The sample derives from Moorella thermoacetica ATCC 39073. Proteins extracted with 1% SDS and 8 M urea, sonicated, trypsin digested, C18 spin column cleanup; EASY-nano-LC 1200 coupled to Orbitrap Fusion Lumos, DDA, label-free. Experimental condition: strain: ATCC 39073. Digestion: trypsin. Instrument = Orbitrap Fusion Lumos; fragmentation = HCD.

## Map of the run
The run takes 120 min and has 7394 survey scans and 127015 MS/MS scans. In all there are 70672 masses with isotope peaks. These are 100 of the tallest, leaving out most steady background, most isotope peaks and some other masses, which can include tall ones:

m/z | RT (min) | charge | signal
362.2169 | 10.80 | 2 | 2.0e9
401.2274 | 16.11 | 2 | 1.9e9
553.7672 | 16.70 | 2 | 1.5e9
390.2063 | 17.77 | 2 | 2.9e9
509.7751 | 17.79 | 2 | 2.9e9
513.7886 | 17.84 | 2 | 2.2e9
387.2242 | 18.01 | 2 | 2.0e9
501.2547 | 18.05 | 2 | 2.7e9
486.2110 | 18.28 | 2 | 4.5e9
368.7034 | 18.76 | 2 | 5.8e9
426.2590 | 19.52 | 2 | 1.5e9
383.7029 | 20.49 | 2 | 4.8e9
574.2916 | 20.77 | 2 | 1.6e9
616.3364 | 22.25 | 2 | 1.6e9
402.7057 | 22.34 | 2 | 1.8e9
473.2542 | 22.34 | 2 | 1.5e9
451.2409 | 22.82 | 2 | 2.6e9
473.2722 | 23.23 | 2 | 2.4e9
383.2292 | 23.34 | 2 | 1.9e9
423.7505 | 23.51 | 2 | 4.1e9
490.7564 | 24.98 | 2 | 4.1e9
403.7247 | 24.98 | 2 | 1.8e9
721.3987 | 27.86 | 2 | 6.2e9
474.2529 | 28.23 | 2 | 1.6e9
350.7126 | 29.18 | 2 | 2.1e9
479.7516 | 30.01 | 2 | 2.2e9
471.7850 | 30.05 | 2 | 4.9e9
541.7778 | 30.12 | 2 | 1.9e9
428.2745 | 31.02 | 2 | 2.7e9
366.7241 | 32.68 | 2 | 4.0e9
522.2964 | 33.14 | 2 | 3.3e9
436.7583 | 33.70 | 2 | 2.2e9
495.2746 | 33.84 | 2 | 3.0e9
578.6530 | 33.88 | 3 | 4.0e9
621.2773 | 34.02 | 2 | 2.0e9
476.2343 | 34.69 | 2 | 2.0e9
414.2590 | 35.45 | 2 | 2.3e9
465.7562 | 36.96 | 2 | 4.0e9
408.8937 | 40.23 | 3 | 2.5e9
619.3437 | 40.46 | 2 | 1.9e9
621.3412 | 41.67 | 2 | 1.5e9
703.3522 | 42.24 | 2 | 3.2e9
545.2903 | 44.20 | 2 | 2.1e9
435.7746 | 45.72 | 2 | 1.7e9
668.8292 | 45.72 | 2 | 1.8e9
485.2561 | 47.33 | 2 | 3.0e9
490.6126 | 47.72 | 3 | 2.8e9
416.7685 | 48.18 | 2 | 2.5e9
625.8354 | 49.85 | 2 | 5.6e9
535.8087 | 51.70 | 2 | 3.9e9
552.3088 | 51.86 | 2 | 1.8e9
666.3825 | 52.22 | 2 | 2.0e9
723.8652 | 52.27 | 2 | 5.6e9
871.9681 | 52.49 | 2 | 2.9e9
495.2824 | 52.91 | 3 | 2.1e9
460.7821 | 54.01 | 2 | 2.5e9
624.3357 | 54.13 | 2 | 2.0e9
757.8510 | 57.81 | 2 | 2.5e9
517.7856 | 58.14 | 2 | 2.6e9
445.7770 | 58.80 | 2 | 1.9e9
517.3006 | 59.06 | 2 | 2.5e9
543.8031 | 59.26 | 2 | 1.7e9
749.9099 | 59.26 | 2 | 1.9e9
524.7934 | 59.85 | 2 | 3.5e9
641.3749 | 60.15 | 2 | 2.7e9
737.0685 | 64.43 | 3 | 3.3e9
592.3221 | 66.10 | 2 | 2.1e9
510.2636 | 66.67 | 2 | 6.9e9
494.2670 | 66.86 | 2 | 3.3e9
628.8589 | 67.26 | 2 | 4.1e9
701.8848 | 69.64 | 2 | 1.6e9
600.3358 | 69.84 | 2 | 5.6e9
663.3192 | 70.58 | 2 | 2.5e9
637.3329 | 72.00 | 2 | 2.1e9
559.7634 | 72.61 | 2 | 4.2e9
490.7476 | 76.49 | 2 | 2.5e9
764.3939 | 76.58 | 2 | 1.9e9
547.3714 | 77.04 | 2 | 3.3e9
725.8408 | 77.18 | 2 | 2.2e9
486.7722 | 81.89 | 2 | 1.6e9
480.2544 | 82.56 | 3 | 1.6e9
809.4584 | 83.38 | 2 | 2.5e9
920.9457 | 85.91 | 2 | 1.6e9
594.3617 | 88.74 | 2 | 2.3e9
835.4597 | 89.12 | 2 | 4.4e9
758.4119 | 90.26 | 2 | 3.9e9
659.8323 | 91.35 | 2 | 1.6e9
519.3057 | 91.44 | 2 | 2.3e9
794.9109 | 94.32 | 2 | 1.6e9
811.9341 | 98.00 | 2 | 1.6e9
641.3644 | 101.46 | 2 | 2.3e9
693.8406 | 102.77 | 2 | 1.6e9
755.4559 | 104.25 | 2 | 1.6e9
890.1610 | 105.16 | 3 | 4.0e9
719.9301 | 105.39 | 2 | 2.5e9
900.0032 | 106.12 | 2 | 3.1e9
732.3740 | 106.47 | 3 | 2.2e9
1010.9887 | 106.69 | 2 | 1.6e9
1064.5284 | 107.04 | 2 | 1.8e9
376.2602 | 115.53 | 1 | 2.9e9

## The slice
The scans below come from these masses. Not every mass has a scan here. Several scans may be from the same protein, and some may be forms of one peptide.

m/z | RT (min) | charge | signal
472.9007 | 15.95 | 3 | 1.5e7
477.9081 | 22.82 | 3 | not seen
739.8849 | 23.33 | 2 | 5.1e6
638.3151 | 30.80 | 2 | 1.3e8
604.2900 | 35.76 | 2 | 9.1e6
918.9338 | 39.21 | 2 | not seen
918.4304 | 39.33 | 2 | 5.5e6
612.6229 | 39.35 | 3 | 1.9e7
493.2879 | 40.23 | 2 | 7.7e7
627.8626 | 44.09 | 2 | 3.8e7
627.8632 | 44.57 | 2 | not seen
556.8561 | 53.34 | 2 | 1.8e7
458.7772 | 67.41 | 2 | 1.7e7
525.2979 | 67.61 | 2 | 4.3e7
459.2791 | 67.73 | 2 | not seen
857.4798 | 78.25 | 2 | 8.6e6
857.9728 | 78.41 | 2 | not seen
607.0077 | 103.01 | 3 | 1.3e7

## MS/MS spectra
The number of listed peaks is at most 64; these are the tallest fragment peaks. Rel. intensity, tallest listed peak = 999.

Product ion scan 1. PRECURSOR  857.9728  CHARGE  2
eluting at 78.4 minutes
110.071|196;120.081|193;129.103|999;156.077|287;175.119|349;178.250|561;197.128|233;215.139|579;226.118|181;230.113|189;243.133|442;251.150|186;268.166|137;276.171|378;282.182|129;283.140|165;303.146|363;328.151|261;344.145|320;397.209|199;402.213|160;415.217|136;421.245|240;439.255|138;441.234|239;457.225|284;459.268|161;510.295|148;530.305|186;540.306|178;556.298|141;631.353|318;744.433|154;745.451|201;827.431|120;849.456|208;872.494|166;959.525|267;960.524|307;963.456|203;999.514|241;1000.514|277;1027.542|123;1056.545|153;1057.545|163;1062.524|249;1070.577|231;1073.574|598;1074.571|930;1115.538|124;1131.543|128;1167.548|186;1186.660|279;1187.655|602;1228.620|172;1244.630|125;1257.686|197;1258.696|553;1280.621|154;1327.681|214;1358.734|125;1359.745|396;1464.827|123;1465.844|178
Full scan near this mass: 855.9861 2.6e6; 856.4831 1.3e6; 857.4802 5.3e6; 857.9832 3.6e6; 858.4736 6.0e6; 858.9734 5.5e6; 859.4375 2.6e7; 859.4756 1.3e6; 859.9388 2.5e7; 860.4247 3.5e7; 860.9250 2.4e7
Putative IDs:
#1 ELLTAIN(deam)SQLTAGQVR - 0.65
#2 ELLTAINSQLTAGQVR with an M+1 precursor - 0.20
#3 something unlisted - 0.15
A deamidated peptide is hard to tell from a heavier isotope of the unmodified one.
Fragment ions, assuming the first: 175.119 (y1) | 459.268 (y4) | 530.305 (y5) | 631.353 (y6) | 744.433 (y7) | 872.494 (y8) | 959.525 (y9) | 1074.571 (y10) | 1187.655 (y11) | 1258.696 (y12) | 1359.745 (y13) | 243.133 (b2) | 1056.545 (y10-H2O) | 1057.545 (y10-NH3) | 439.255 (b4-H2O) | 510.295 (b5-H2O) | 215.139 (a2) | 849.456 (parent-NH3^2) | 230.113 (internal TAG) | 960.524 (y9 iso1)

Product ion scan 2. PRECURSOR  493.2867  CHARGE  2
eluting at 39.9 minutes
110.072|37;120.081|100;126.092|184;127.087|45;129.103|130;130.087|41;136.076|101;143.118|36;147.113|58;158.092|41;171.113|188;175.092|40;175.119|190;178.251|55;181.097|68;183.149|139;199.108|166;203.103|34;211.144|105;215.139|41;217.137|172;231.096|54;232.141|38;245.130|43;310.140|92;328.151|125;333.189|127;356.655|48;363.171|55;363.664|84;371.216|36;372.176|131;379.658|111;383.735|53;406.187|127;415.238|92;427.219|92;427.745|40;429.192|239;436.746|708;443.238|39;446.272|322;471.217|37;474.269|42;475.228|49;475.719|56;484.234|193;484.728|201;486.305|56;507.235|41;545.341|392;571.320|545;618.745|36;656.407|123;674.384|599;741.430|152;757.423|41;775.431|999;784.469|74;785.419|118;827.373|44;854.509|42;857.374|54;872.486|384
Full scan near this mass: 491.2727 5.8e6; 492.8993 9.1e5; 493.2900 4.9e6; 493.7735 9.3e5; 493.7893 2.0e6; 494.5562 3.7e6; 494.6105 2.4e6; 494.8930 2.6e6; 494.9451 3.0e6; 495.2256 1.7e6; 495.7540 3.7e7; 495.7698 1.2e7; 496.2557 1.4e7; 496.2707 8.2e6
Putative IDs:
#1 IPTEVLTGR - 0.99
Fragment ions: 175.119 (y1) | 232.141 (y2) | 333.189 (y3) | 446.272 (y4) | 545.341 (y5) | 674.384 (y6) | 775.431 (y7) | 872.486 (y8) | 436.746 (y8^2) | 211.144 (b2) | 158.092 (y1-NH3) | 757.423 (y7-H2O) | 427.745 (y8-H2O^2) | 183.149 (a2) | 171.113 (internal PT-CO) | 181.097 (internal PT-H2O) | 199.108 (internal PT) | 203.103 (internal TE-CO) | 215.139 (internal LT) | 231.096 (internal TE) | 310.140 (internal PTE-H2O) | 328.151 (internal PTE) | 427.219 (internal PTEV)

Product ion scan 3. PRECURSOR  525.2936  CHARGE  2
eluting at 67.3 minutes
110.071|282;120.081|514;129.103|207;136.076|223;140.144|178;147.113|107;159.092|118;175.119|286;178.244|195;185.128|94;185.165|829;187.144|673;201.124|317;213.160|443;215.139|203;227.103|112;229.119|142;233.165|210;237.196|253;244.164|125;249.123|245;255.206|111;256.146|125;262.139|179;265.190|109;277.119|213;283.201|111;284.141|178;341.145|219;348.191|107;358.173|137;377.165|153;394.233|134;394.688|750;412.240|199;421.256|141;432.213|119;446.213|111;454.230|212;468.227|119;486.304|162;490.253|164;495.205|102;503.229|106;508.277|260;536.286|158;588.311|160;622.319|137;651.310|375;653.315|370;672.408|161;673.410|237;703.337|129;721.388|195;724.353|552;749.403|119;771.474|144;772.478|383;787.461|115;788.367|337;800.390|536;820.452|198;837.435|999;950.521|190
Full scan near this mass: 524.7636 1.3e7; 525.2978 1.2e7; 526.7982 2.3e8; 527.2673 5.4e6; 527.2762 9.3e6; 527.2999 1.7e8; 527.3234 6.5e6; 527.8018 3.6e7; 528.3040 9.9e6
Putative IDs:
#1 VLLAYLDDK - 0.90
Fragment ions: 147.113 (y1) | 262.139 (y2) | 377.165 (y3) | 490.253 (y4) | 653.315 (y5) | 724.353 (y6) | 837.435 (y7) | 950.521 (y8) | 213.160 (b2) | 129.103 (y1-H2O) | 185.165 (a2) | 348.191 (internal LAY) | 136.076 (Imm-Y)

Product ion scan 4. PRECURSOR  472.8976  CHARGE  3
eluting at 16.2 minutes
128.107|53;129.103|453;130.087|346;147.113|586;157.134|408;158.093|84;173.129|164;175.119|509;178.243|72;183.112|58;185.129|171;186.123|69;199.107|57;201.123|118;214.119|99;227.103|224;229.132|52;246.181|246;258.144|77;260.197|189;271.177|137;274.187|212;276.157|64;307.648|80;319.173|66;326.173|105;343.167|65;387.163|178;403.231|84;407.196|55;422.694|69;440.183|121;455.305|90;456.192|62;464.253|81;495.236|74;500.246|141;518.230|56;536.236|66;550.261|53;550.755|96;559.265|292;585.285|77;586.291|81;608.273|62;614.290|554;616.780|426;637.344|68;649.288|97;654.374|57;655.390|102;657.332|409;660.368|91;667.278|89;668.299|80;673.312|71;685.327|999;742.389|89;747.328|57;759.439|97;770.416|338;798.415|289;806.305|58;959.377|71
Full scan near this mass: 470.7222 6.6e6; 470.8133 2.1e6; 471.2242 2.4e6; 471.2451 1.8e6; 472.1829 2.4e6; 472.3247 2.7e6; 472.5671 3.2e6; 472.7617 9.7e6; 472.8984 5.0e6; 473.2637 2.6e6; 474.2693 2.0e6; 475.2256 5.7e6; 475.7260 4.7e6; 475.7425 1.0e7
Putative IDs:
#1 ALDQGEREDEVR - 0.99
Fragment ions: 175.119 (y1) | 274.187 (y2) | 403.231 (y3) | 495.236 (y8^2) | 559.265 (y9^2) | 616.780 (y10^2) | 673.312 (y11^2) | 185.129 (b2) | 158.093 (y1-NH3) | 500.246 (y4-H2O) | 550.261 (y9-H2O^2) | 550.755 (y9-NH3^2) | 608.273 (y10-NH3^2) | 157.134 (a2)

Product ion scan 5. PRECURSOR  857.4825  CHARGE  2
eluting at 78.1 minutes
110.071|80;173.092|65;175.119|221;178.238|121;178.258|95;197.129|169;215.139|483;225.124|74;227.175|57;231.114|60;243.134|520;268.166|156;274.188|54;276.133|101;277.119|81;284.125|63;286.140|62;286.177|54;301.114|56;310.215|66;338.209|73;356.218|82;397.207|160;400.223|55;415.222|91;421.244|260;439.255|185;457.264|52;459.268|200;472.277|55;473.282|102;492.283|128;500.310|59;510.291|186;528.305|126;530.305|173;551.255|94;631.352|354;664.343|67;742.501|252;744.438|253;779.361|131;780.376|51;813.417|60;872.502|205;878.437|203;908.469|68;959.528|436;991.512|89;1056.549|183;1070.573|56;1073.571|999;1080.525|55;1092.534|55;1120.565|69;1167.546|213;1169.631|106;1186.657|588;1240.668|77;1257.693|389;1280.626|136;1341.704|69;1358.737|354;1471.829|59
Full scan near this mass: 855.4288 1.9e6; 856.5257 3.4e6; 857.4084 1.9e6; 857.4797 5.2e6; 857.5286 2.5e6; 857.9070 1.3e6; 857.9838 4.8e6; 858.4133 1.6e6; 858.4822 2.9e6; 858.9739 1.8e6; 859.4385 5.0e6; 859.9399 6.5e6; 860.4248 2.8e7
Putative IDs:
#1 ELLTAINSQLTAGQVR - 0.99
Fragment ions: 175.119 (y1) | 274.188 (y2) | 459.268 (y4) | 530.305 (y5) | 631.352 (y6) | 744.438 (y7) | 872.502 (y8) | 959.528 (y9) | 1073.571 (y10) | 1186.657 (y11) | 1257.693 (y12) | 1358.737 (y13) | 1471.829 (y14) | 243.134 (b2) | 356.218 (b3) | 457.264 (b4) | 528.305 (b5) | 1056.549 (y10-NH3) | 1169.631 (y11-NH3) | 1240.668 (y12-NH3) | 1341.704 (y13-NH3) | 225.124 (b2-H2O) | 338.209 (b3-H2O) | 439.255 (b4-H2O) | 510.291 (b5-H2O) | 215.139 (a2) | 500.310 (a5) | 173.092 (internal TA) | 227.175 (internal LL) | 268.166 (internal LTA-H2O) | 286.177 (internal LTA)

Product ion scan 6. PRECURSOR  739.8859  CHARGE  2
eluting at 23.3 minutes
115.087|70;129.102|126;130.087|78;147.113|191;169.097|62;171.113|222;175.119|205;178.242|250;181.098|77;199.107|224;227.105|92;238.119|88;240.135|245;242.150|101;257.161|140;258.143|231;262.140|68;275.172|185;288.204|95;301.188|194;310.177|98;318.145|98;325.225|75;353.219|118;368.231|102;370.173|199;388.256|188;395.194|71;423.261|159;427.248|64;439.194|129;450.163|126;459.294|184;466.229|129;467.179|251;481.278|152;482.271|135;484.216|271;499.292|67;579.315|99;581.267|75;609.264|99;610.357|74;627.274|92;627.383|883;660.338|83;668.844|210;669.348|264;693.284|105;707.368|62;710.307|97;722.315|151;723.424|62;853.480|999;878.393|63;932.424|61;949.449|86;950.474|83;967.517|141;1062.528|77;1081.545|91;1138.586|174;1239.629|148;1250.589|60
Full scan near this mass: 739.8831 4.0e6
Putative IDs:
#1 AAPTGNNPEPAALQK - 0.99
Fragment ions: 147.113 (y1) | 275.172 (y2) | 388.256 (y3) | 459.294 (y4) | 627.383 (y6) | 853.480 (y8) | 427.248 (y8^2) | 967.517 (y9) | 1138.586 (y11) | 1239.629 (y12) | 668.844 (y13^2) | 240.135 (b3) | 949.449 (b10) | 129.102 (y1-H2O) | 130.087 (y1-NH3) | 257.161 (y2-H2O) | 258.143 (y2-NH3) | 610.357 (y6-NH3) | 660.338 (y13-NH3^2) | 609.264 (b7-NH3) | 115.087 (a2) | 169.097 (internal AP) | 171.113 (internal PT-CO) | 181.098 (internal PT-H2O) | 199.107 (internal PT) | 227.105 (internal PE) | 242.150 (internal LQ) | 353.219 (internal PAAL) | 370.173 (internal PTGN) | 395.194 (internal PEPA) | 466.229 (internal PEPAA) | 481.278 (internal PAALQ) | 484.216 (internal PTGNN) | 579.315 (internal PEPAAL) | 581.267 (internal PTGNNP) | 669.348 (y13^2 iso1)

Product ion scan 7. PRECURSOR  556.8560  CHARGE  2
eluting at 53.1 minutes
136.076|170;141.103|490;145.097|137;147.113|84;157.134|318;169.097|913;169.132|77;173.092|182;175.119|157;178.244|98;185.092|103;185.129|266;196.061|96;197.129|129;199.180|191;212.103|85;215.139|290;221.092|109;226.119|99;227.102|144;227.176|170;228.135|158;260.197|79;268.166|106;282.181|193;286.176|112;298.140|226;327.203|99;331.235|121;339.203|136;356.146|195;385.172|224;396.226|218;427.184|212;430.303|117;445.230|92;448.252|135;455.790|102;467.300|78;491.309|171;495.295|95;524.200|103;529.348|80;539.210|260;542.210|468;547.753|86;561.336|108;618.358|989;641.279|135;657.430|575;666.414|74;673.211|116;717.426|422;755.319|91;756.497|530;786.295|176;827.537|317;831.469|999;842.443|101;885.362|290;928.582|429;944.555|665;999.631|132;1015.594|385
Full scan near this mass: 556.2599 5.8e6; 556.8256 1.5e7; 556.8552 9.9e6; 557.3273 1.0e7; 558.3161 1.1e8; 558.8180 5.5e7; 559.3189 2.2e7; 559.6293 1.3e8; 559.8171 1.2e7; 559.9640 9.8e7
Putative IDs:
#1 LATAVVQVALK - 0.99
Fragment ions: 147.113 (y1) | 260.197 (y2) | 331.235 (y3) | 430.303 (y4) | 657.430 (y6) | 756.497 (y7) | 827.537 (y8) | 928.582 (y9) | 185.129 (b2) | 286.176 (b3) | 455.790 (y9-H2O^2) | 491.309 (y10-H2O^2) | 268.166 (b3-H2O) | 339.203 (b4-H2O) | 157.134 (a2) | 327.203 (internal VVQ)

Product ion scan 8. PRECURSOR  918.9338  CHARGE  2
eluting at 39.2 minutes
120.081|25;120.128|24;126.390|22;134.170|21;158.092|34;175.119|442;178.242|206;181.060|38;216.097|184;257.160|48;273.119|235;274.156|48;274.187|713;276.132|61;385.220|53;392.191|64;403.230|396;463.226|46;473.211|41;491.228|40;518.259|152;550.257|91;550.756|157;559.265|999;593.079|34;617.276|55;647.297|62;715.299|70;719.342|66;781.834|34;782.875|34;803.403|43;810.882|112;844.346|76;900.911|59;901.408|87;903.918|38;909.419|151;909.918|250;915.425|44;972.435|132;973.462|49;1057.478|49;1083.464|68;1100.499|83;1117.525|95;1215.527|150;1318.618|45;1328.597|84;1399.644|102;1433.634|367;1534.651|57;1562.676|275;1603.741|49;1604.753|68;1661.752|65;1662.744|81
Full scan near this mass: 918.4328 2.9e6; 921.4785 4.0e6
Putative IDs:
#1 SQGFALDQGEREDEVR with an M+1 precursor - 0.99
Fragment ions: 175.119 (y1) | 274.187 (y2) | 403.230 (y3) | 518.259 (y4) | 647.297 (y5) | 803.403 (y6) | 1117.525 (y9) | 559.265 (y9^2) | 810.882 (y14^2) | 216.097 (b2) | 273.119 (b3) | 491.228 (b5) | 719.342 (b7) | 1318.618 (b12) | 1433.634 (b13) | 1562.676 (b14) | 781.834 (b14^2) | 1661.752 (b15) | 158.092 (y1-NH3) | 257.160 (y2-NH3) | 385.220 (y3-H2O) | 915.425 (y7-NH3) | 972.435 (y8-NH3) | 1100.499 (y9-NH3) | 550.257 (y9-H2O^2) | 550.756 (y9-NH3^2) | 1215.527 (y10-NH3) | 1328.597 (y11-NH3) | 1399.644 (y12-NH3) | 1603.741 (y14-NH3) | 473.211 (b5-H2O) | 909.419 (parent-H2O^2) | 909.918 (parent-NH3^2) | 276.132 (internal GFA) | 120.081 (Imm-F) | 1604.753 (y14-NH3 iso1) | 1662.744 (b15 iso1)

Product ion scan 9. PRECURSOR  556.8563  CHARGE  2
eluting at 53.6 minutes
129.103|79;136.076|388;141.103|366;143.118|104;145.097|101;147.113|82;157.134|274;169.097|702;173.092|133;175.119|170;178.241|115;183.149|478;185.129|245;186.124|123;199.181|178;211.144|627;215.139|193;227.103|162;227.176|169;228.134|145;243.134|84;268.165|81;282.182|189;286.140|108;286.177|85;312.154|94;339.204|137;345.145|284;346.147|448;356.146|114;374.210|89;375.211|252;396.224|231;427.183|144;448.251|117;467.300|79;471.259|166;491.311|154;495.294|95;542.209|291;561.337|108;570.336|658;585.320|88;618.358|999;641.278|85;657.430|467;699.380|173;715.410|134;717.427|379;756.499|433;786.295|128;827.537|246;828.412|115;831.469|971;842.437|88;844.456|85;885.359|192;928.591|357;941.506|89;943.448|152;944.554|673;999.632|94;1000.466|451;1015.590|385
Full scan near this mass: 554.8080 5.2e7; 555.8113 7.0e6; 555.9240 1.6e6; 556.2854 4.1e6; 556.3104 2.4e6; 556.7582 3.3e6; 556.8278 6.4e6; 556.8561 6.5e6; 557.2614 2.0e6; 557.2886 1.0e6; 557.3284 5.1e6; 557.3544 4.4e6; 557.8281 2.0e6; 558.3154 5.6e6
The same precursor as scan 7. The peaks in common include scan 7's b2, b3, y1, y6, y7, y8 and y9.
Putative IDs:
#1 LATAVVQVALK - 0.99
Fragment ions: 147.113 (y1) | 657.430 (y6) | 756.499 (y7) | 827.537 (y8) | 928.591 (y9) | 185.129 (b2) | 286.177 (b3) | 129.103 (y1-H2O) | 491.311 (y10-H2O^2) | 268.165 (b3-H2O) | 339.204 (b4-H2O) | 157.134 (a2)

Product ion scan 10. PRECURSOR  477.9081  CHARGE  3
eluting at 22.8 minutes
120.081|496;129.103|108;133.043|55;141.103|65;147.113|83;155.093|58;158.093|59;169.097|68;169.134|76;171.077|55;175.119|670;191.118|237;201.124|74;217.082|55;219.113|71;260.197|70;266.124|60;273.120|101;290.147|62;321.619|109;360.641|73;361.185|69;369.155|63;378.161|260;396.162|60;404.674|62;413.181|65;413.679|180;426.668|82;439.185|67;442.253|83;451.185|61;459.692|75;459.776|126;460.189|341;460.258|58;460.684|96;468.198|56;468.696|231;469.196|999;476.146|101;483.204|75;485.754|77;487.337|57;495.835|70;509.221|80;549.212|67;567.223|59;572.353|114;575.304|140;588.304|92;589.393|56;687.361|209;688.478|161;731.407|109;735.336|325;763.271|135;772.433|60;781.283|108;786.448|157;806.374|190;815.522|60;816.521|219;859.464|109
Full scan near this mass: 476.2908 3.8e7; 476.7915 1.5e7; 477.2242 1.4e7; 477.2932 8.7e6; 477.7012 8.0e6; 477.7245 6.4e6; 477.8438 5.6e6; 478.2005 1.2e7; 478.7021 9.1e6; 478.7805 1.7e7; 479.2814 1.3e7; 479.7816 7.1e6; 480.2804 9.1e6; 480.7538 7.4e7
Putative IDs:
#1 TDDLQNEEALKR - 0.90
Fragment ions: 175.119 (y1) | 487.337 (y4) | 859.464 (y7) | 217.082 (b2) | 158.093 (y1-NH3) | 485.754 (y8-NH3^2)

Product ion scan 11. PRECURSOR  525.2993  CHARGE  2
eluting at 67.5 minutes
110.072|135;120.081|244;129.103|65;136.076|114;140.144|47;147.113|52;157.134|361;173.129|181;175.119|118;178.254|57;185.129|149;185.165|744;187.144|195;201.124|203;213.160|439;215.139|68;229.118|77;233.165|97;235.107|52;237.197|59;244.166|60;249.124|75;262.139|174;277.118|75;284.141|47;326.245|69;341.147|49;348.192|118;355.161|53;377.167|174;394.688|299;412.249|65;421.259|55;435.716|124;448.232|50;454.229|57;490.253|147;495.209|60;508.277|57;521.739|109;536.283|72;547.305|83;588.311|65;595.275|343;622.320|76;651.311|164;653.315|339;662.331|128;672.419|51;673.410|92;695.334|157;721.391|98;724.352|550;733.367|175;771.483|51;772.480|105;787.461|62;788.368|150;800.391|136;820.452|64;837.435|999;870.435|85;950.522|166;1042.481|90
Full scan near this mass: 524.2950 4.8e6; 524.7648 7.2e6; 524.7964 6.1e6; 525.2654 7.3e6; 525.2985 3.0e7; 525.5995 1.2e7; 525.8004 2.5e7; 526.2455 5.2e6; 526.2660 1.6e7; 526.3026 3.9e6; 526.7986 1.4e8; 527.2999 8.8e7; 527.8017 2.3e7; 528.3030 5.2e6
The same precursor as scan 3 and at about the same time. Shared peaks include scan 3's y1, y2, y3, y4, y5, y6, y7 and y8.
Putative IDs:
#1 VLLAYLDDK - 0.99
Fragment ions: 147.113 (y1) | 262.139 (y2) | 377.167 (y3) | 490.253 (y4) | 653.315 (y5) | 724.352 (y6) | 837.435 (y7) | 950.522 (y8) | 213.160 (b2) | 326.245 (b3) | 129.103 (y1-H2O) | 185.165 (a2) | 157.134 (internal LA-CO) | 185.129 (internal LA) | 201.124 (internal LD-CO) | 229.118 (internal LD) | 235.107 (internal AY) | 348.192 (internal LAY) | 136.076 (Imm-Y)

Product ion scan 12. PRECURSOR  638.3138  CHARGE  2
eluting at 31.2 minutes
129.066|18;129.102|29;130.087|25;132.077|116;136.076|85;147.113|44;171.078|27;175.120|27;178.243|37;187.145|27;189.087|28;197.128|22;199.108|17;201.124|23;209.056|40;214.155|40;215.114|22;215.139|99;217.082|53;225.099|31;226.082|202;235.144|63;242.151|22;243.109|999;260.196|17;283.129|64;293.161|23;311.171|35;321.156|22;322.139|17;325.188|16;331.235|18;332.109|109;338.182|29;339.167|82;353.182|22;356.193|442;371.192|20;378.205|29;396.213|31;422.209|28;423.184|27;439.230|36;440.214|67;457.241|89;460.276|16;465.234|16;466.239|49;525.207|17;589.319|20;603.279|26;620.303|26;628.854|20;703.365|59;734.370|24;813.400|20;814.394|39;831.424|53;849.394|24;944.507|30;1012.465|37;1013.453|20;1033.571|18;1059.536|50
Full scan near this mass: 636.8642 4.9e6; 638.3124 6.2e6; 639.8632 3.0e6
Putative IDs:
#1 TDDLQNEEALK - 0.90
Fragment ions: 147.113 (y1) | 260.196 (y2) | 331.235 (y3) | 460.276 (y4) | 589.319 (y5) | 703.365 (y6) | 831.424 (y7) | 944.507 (y8) | 1059.536 (y9) | 217.082 (b2) | 332.109 (b3) | 129.102 (y1-H2O) | 130.087 (y1-NH3) | 814.394 (y7-NH3) | 189.087 (a2)

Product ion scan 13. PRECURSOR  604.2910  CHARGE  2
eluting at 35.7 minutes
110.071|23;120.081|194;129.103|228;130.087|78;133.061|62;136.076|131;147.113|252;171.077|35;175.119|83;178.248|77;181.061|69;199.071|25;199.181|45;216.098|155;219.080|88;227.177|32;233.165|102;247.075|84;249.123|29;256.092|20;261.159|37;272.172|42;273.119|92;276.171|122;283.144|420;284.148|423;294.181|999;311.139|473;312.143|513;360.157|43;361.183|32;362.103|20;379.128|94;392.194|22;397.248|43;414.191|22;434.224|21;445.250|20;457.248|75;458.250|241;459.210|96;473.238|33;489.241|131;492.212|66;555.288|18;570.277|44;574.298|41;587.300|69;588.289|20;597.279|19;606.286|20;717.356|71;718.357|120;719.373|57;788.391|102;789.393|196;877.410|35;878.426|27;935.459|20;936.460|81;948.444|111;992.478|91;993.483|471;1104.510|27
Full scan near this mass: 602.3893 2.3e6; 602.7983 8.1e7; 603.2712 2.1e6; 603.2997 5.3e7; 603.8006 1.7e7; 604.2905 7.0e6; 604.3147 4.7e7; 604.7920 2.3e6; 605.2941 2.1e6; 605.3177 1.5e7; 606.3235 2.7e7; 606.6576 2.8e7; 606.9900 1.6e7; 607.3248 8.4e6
Putative IDs:
#1 SQGFALDQGER - 0.90
Fragment ions: 175.119 (y1) | 361.183 (y3) | 489.241 (y4) | 717.356 (y6) | 788.391 (y7) | 935.459 (y8) | 992.478 (y9) | 216.098 (b2) | 273.119 (b3) | 199.071 (b2-NH3) | 256.092 (b3-NH3) | 120.081 (Imm-F)

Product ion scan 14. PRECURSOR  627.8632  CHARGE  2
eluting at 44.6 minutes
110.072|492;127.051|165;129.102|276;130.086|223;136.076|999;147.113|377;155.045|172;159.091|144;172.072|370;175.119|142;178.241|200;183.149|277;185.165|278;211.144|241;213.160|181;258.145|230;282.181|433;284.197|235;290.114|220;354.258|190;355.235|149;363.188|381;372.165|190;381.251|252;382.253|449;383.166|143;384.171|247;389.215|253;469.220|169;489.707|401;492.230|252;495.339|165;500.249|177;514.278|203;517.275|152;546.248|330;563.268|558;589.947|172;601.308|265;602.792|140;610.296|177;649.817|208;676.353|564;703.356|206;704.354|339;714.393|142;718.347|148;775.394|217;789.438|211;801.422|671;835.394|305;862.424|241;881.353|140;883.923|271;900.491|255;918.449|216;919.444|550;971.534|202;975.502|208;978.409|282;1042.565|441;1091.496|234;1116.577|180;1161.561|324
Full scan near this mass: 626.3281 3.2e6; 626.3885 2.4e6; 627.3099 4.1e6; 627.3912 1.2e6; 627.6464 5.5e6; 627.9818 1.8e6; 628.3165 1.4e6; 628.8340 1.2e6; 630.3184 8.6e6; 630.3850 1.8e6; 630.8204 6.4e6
Putative IDs:
#1 VIAAVSLSGPANR - 0.99
Fragment ions: 175.119 (y1) | 514.278 (y5) | 601.308 (y6) | 714.393 (y7) | 801.422 (y8) | 900.491 (y9) | 971.534 (y10) | 1042.565 (y11) | 213.160 (b2) | 284.197 (b3) | 355.235 (b4) | 185.165 (a2)
Likely co-fragmented peptide: LPSFHHGEGEILAESEK (3+), giving 147.113 (y1) | 211.144 (b2) | 363.188 (y3) | 492.230 (y4) | 563.268 (y5) | 676.353 (y6) | 789.438 (y7) | 975.502 (y9) | 1091.496 (b10) | 1161.561 (y11)

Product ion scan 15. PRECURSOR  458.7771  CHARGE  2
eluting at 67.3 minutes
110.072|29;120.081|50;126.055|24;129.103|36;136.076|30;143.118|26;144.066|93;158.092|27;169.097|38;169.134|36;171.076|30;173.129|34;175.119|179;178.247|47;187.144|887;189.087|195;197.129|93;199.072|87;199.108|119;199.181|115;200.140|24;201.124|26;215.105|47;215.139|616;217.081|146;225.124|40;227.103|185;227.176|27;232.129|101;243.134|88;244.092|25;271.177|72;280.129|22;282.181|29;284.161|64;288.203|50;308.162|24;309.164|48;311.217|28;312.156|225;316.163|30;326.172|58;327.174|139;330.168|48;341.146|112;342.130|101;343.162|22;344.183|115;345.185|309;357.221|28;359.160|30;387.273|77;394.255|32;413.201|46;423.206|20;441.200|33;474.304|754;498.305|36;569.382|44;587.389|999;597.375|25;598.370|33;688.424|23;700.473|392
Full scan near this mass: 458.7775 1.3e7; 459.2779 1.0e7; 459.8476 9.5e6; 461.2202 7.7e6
Putative IDs:
#1 DTIISVLR - 0.99
Fragment ions: 175.119 (y1) | 288.203 (y2) | 387.273 (y3) | 474.304 (y4) | 587.389 (y5) | 700.473 (y6) | 217.081 (b2) | 330.168 (b3) | 158.092 (y1-NH3) | 271.177 (y2-NH3) | 569.382 (y5-H2O) | 199.072 (b2-H2O) | 312.156 (b3-H2O) | 189.087 (a2) | 173.129 (internal IS-CO) | 187.144 (internal TI-CO) | 197.129 (internal TI-H2O) | 199.181 (internal II-CO) | 201.124 (internal IS) | 215.139 (internal TI) | 227.176 (internal II)

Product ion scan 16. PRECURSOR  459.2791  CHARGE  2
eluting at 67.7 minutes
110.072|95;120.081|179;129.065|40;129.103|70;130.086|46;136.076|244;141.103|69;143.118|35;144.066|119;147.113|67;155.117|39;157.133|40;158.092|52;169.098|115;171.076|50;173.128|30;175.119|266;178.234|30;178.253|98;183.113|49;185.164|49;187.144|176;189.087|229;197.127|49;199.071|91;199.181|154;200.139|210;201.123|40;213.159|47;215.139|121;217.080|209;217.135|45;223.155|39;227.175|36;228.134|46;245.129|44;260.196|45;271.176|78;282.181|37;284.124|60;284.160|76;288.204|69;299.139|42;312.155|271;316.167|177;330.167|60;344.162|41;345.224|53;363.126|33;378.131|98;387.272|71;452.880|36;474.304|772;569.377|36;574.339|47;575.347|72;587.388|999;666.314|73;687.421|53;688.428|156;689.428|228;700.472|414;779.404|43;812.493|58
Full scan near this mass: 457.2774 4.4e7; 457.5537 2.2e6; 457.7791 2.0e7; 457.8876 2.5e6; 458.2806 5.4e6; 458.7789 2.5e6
Putative IDs:
#1 DTIISVLR with an M+1 precursor - 0.99
Fragment ions: 175.119 (y1) | 288.204 (y2) | 387.272 (y3) | 474.304 (y4) | 587.388 (y5) | 700.472 (y6) | 217.080 (b2) | 330.167 (b3) | 158.092 (y1-NH3) | 271.176 (y2-NH3) | 569.377 (y5-H2O) | 199.071 (b2-H2O) | 312.155 (b3-H2O) | 189.087 (a2) | 173.128 (internal IS-CO) | 183.113 (internal IS-H2O) | 185.164 (internal VL-CO) | 187.144 (internal TI-CO) | 197.127 (internal TI-H2O) | 199.181 (internal II-CO) | 201.123 (internal IS) | 213.159 (internal VL) | 215.139 (internal TI) | 227.175 (internal II)

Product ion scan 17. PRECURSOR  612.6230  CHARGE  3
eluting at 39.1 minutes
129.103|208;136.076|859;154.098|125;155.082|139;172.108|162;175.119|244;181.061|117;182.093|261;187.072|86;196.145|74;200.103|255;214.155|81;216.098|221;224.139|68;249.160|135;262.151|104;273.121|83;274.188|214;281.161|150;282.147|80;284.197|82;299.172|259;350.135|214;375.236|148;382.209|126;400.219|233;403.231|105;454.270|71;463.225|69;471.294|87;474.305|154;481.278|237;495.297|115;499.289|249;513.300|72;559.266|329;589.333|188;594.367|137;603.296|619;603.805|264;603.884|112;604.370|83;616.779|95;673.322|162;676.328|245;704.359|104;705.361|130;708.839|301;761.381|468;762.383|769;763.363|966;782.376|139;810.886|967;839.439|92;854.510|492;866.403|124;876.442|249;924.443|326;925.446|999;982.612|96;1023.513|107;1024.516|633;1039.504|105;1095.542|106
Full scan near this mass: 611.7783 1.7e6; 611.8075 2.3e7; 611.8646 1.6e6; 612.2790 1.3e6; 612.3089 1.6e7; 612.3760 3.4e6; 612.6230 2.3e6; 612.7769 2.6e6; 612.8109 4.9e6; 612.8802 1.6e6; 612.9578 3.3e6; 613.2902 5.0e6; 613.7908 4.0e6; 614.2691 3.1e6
Compared with scan 4, the neutral mass is about 419.18 Da heavier. Shared peaks include scan 4's y1, y2, y3, y9^2, y10^2 and y11^2.
Putative IDs:
#1 SQGFALDQGEREDEVR - 0.99
Fragment ions: 175.119 (y1) | 274.188 (y2) | 403.231 (y3) | 559.266 (y9^2) | 616.779 (y10^2) | 673.322 (y11^2) | 708.839 (y12^2) | 782.376 (y13^2) | 810.886 (y14^2) | 216.098 (b2) | 273.121 (b3) | 866.403 (y15-NH3^2)
Likely co-fragmented peptide: QAVYGDDVISR (2+), giving 200.103 (b2) | 262.151 (y2) | 299.172 (b3) | 375.236 (y3) | 474.305 (y4) | 589.333 (y5) | 704.359 (y6) | 761.381 (y7) | 924.443 (y8) | 1023.513 (y9)

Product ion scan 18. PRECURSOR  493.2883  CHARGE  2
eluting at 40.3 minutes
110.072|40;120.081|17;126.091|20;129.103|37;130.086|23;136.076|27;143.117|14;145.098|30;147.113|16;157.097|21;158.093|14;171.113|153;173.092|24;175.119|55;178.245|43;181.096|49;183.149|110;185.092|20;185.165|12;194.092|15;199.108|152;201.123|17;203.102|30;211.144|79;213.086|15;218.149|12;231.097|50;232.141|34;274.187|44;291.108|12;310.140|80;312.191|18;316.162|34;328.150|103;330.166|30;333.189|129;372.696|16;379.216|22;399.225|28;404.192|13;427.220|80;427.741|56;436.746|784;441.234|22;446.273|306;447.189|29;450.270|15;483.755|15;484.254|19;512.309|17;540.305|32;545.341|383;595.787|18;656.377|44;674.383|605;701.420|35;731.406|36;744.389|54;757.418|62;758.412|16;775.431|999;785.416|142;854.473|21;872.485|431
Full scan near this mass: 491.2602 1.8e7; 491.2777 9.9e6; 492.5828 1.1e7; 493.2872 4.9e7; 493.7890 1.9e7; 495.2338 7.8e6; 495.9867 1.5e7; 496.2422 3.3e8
The same precursor as scan 2 and at about the same time. The peaks in common include that scan's y2, y3, y4, y5, y6, y7, y8 and y8^2.
Putative IDs:
#1 IPTEVLTGR - 0.99
Fragment ions: 175.119 (y1) | 232.141 (y2) | 333.189 (y3) | 446.273 (y4) | 545.341 (y5) | 674.383 (y6) | 775.431 (y7) | 872.485 (y8) | 436.746 (y8^2) | 211.144 (b2) | 312.191 (b3) | 441.234 (b4) | 540.305 (b5) | 158.093 (y1-NH3) | 316.162 (y3-NH3) | 656.377 (y6-H2O) | 757.418 (y7-H2O) | 758.412 (y7-NH3) | 379.216 (y7-H2O^2) | 854.473 (y8-H2O) | 427.741 (y8-H2O^2) | 183.149 (a2) | 512.309 (a5) | 171.113 (internal PT-CO) | 181.096 (internal PT-H2O) | 199.108 (internal PT) | 203.102 (internal TE-CO) | 213.086 (internal TE-H2O) | 231.097 (internal TE) | 310.140 (internal PTE-H2O) | 328.150 (internal PTE) | 330.166 (internal TEV) | 427.220 (internal PTEV)

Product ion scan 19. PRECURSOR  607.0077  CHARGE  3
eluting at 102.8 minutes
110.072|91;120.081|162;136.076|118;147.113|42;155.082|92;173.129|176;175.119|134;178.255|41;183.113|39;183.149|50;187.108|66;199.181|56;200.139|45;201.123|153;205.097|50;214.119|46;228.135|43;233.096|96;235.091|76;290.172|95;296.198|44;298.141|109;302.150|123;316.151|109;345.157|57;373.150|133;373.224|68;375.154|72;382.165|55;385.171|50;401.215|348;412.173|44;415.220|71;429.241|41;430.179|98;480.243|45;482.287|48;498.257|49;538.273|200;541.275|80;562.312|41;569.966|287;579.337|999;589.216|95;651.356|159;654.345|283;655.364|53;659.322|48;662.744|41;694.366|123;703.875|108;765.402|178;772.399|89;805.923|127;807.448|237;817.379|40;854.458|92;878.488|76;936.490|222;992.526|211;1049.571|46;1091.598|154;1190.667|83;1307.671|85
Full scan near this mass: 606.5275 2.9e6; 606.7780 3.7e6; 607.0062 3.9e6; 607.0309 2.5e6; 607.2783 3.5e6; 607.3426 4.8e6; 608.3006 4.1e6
Putative IDs:
#1 LSLDSIVVNLADPGLHR - 0.99
Fragment ions: 175.119 (y1) | 482.287 (y4) | 579.337 (y5) | 290.172 (y5^2) | 694.366 (y6) | 765.402 (y7) | 878.488 (y8) | 992.526 (y9) | 1091.598 (y10) | 1190.667 (y11) | 201.123 (b2) | 562.312 (y5-NH3) | 183.113 (b2-H2O) | 296.198 (b3-H2O) | 498.257 (b5-H2O) | 173.129 (a2) | 298.141 (internal SLD-H2O) | 316.151 (internal SLD) | 415.220 (internal DSIV) | 110.072 (Imm-H)

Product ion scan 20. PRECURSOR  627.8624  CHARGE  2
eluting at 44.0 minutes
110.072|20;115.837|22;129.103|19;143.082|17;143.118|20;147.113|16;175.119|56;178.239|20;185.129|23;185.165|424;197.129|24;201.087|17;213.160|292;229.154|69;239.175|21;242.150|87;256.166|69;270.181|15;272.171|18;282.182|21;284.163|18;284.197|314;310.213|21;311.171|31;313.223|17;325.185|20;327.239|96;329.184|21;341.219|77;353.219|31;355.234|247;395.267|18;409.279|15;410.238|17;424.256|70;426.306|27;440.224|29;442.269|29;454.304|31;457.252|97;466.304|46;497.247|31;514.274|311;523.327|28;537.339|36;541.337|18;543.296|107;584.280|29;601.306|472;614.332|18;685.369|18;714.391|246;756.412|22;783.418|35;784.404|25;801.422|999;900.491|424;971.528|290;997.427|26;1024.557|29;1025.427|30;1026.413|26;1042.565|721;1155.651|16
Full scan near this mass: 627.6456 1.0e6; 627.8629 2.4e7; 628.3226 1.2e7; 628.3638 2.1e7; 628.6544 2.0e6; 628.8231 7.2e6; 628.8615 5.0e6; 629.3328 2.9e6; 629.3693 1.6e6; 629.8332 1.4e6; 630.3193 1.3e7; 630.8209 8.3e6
The same precursor as scan 14. Recurring here: that scan's y1, y5, y6, y7, y8, y9, y10 and y11.
Putative IDs:
#1 VIAAVSLSGPANR - 0.99
Fragment ions: 175.119 (y1) | 457.252 (y4) | 514.274 (y5) | 601.306 (y6) | 714.391 (y7) | 801.422 (y8) | 900.491 (y9) | 971.528 (y10) | 1042.565 (y11) | 1155.651 (y12) | 213.160 (b2) | 284.197 (b3) | 355.234 (b4) | 454.304 (b5) | 541.337 (b6) | 440.224 (y4-NH3) | 497.247 (y5-NH3) | 584.280 (y6-NH3) | 783.418 (y8-H2O) | 1024.557 (y11-H2O) | 523.327 (b6-H2O) | 185.165 (a2) | 327.239 (a4) | 426.306 (a5) | 143.082 (internal AA) | 185.129 (internal IA) | 242.150 (internal AAV) | 256.166 (internal IAA) | 329.184 (internal AAVS)

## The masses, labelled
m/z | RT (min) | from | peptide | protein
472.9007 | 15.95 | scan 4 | ALDQGEREDEVR | Glycerol operon regulatory protein (Q2RJ97)
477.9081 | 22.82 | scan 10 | TDDLQNEEALKR | Flagellar protein FliL (Q2RKD8)
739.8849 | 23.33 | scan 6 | AAPTGNNPEPAALQK | Flagellar protein FliL (Q2RKD8)
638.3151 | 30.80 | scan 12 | TDDLQNEEALK | Flagellar protein FliL (Q2RKD8)
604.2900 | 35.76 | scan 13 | SQGFALDQGER | Glycerol operon regulatory protein (Q2RJ97)
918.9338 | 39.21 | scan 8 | SQGFALDQGEREDEVR with an M+1 precursor | Glycerol operon regulatory protein (Q2RJ97)
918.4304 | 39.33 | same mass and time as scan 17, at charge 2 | SQGFALDQGEREDEVR | Glycerol operon regulatory protein (Q2RJ97)
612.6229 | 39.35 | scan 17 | SQGFALDQGEREDEVR | Glycerol operon regulatory protein (Q2RJ97)
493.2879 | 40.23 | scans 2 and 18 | IPTEVLTGR | Glycerol operon regulatory protein (Q2RJ97)
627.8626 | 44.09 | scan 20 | VIAAVSLSGPANR | Glycerol operon regulatory protein (Q2RJ97)
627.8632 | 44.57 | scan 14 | VIAAVSLSGPANR | Glycerol operon regulatory protein (Q2RJ97)
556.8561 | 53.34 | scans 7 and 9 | LATAVVQVALK | Glycerol operon regulatory protein (Q2RJ97)
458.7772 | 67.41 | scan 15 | DTIISVLR | Flagellar protein FliL (Q2RKD8)
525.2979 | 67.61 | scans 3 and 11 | VLLAYLDDK | Glycerol operon regulatory protein (Q2RJ97)
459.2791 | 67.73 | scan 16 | DTIISVLR with an M+1 precursor | Flagellar protein FliL (Q2RKD8)
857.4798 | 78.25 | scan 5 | ELLTAINSQLTAGQVR | Flagellar protein FliL (Q2RKD8)
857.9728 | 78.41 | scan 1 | ELLTAIN(deam)SQLTAGQVR (uncertain) | Flagellar protein FliL (Q2RKD8)
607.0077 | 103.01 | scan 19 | LSLDSIVVNLADPGLHR | Flagellar protein FliL (Q2RKD8)

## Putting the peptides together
- Scans 1, 5, 6, 10, 12, 15, 16 and 19: 6 peptides of Flagellar protein FliL (Moth_0783, Q2RKD8). These scans cover residues 52-83, 111-118 and 122-149 of its 159 residues.
- Scans 2, 3, 4, 7, 8, 9, 11, 13, 14, 17, 18 and 20: 7 peptides of Glycerol operon regulatory protein (Moth_1178, Q2RJ97). These scans cover residues 150-158, 192-207 and 220-252 of its 262 residues.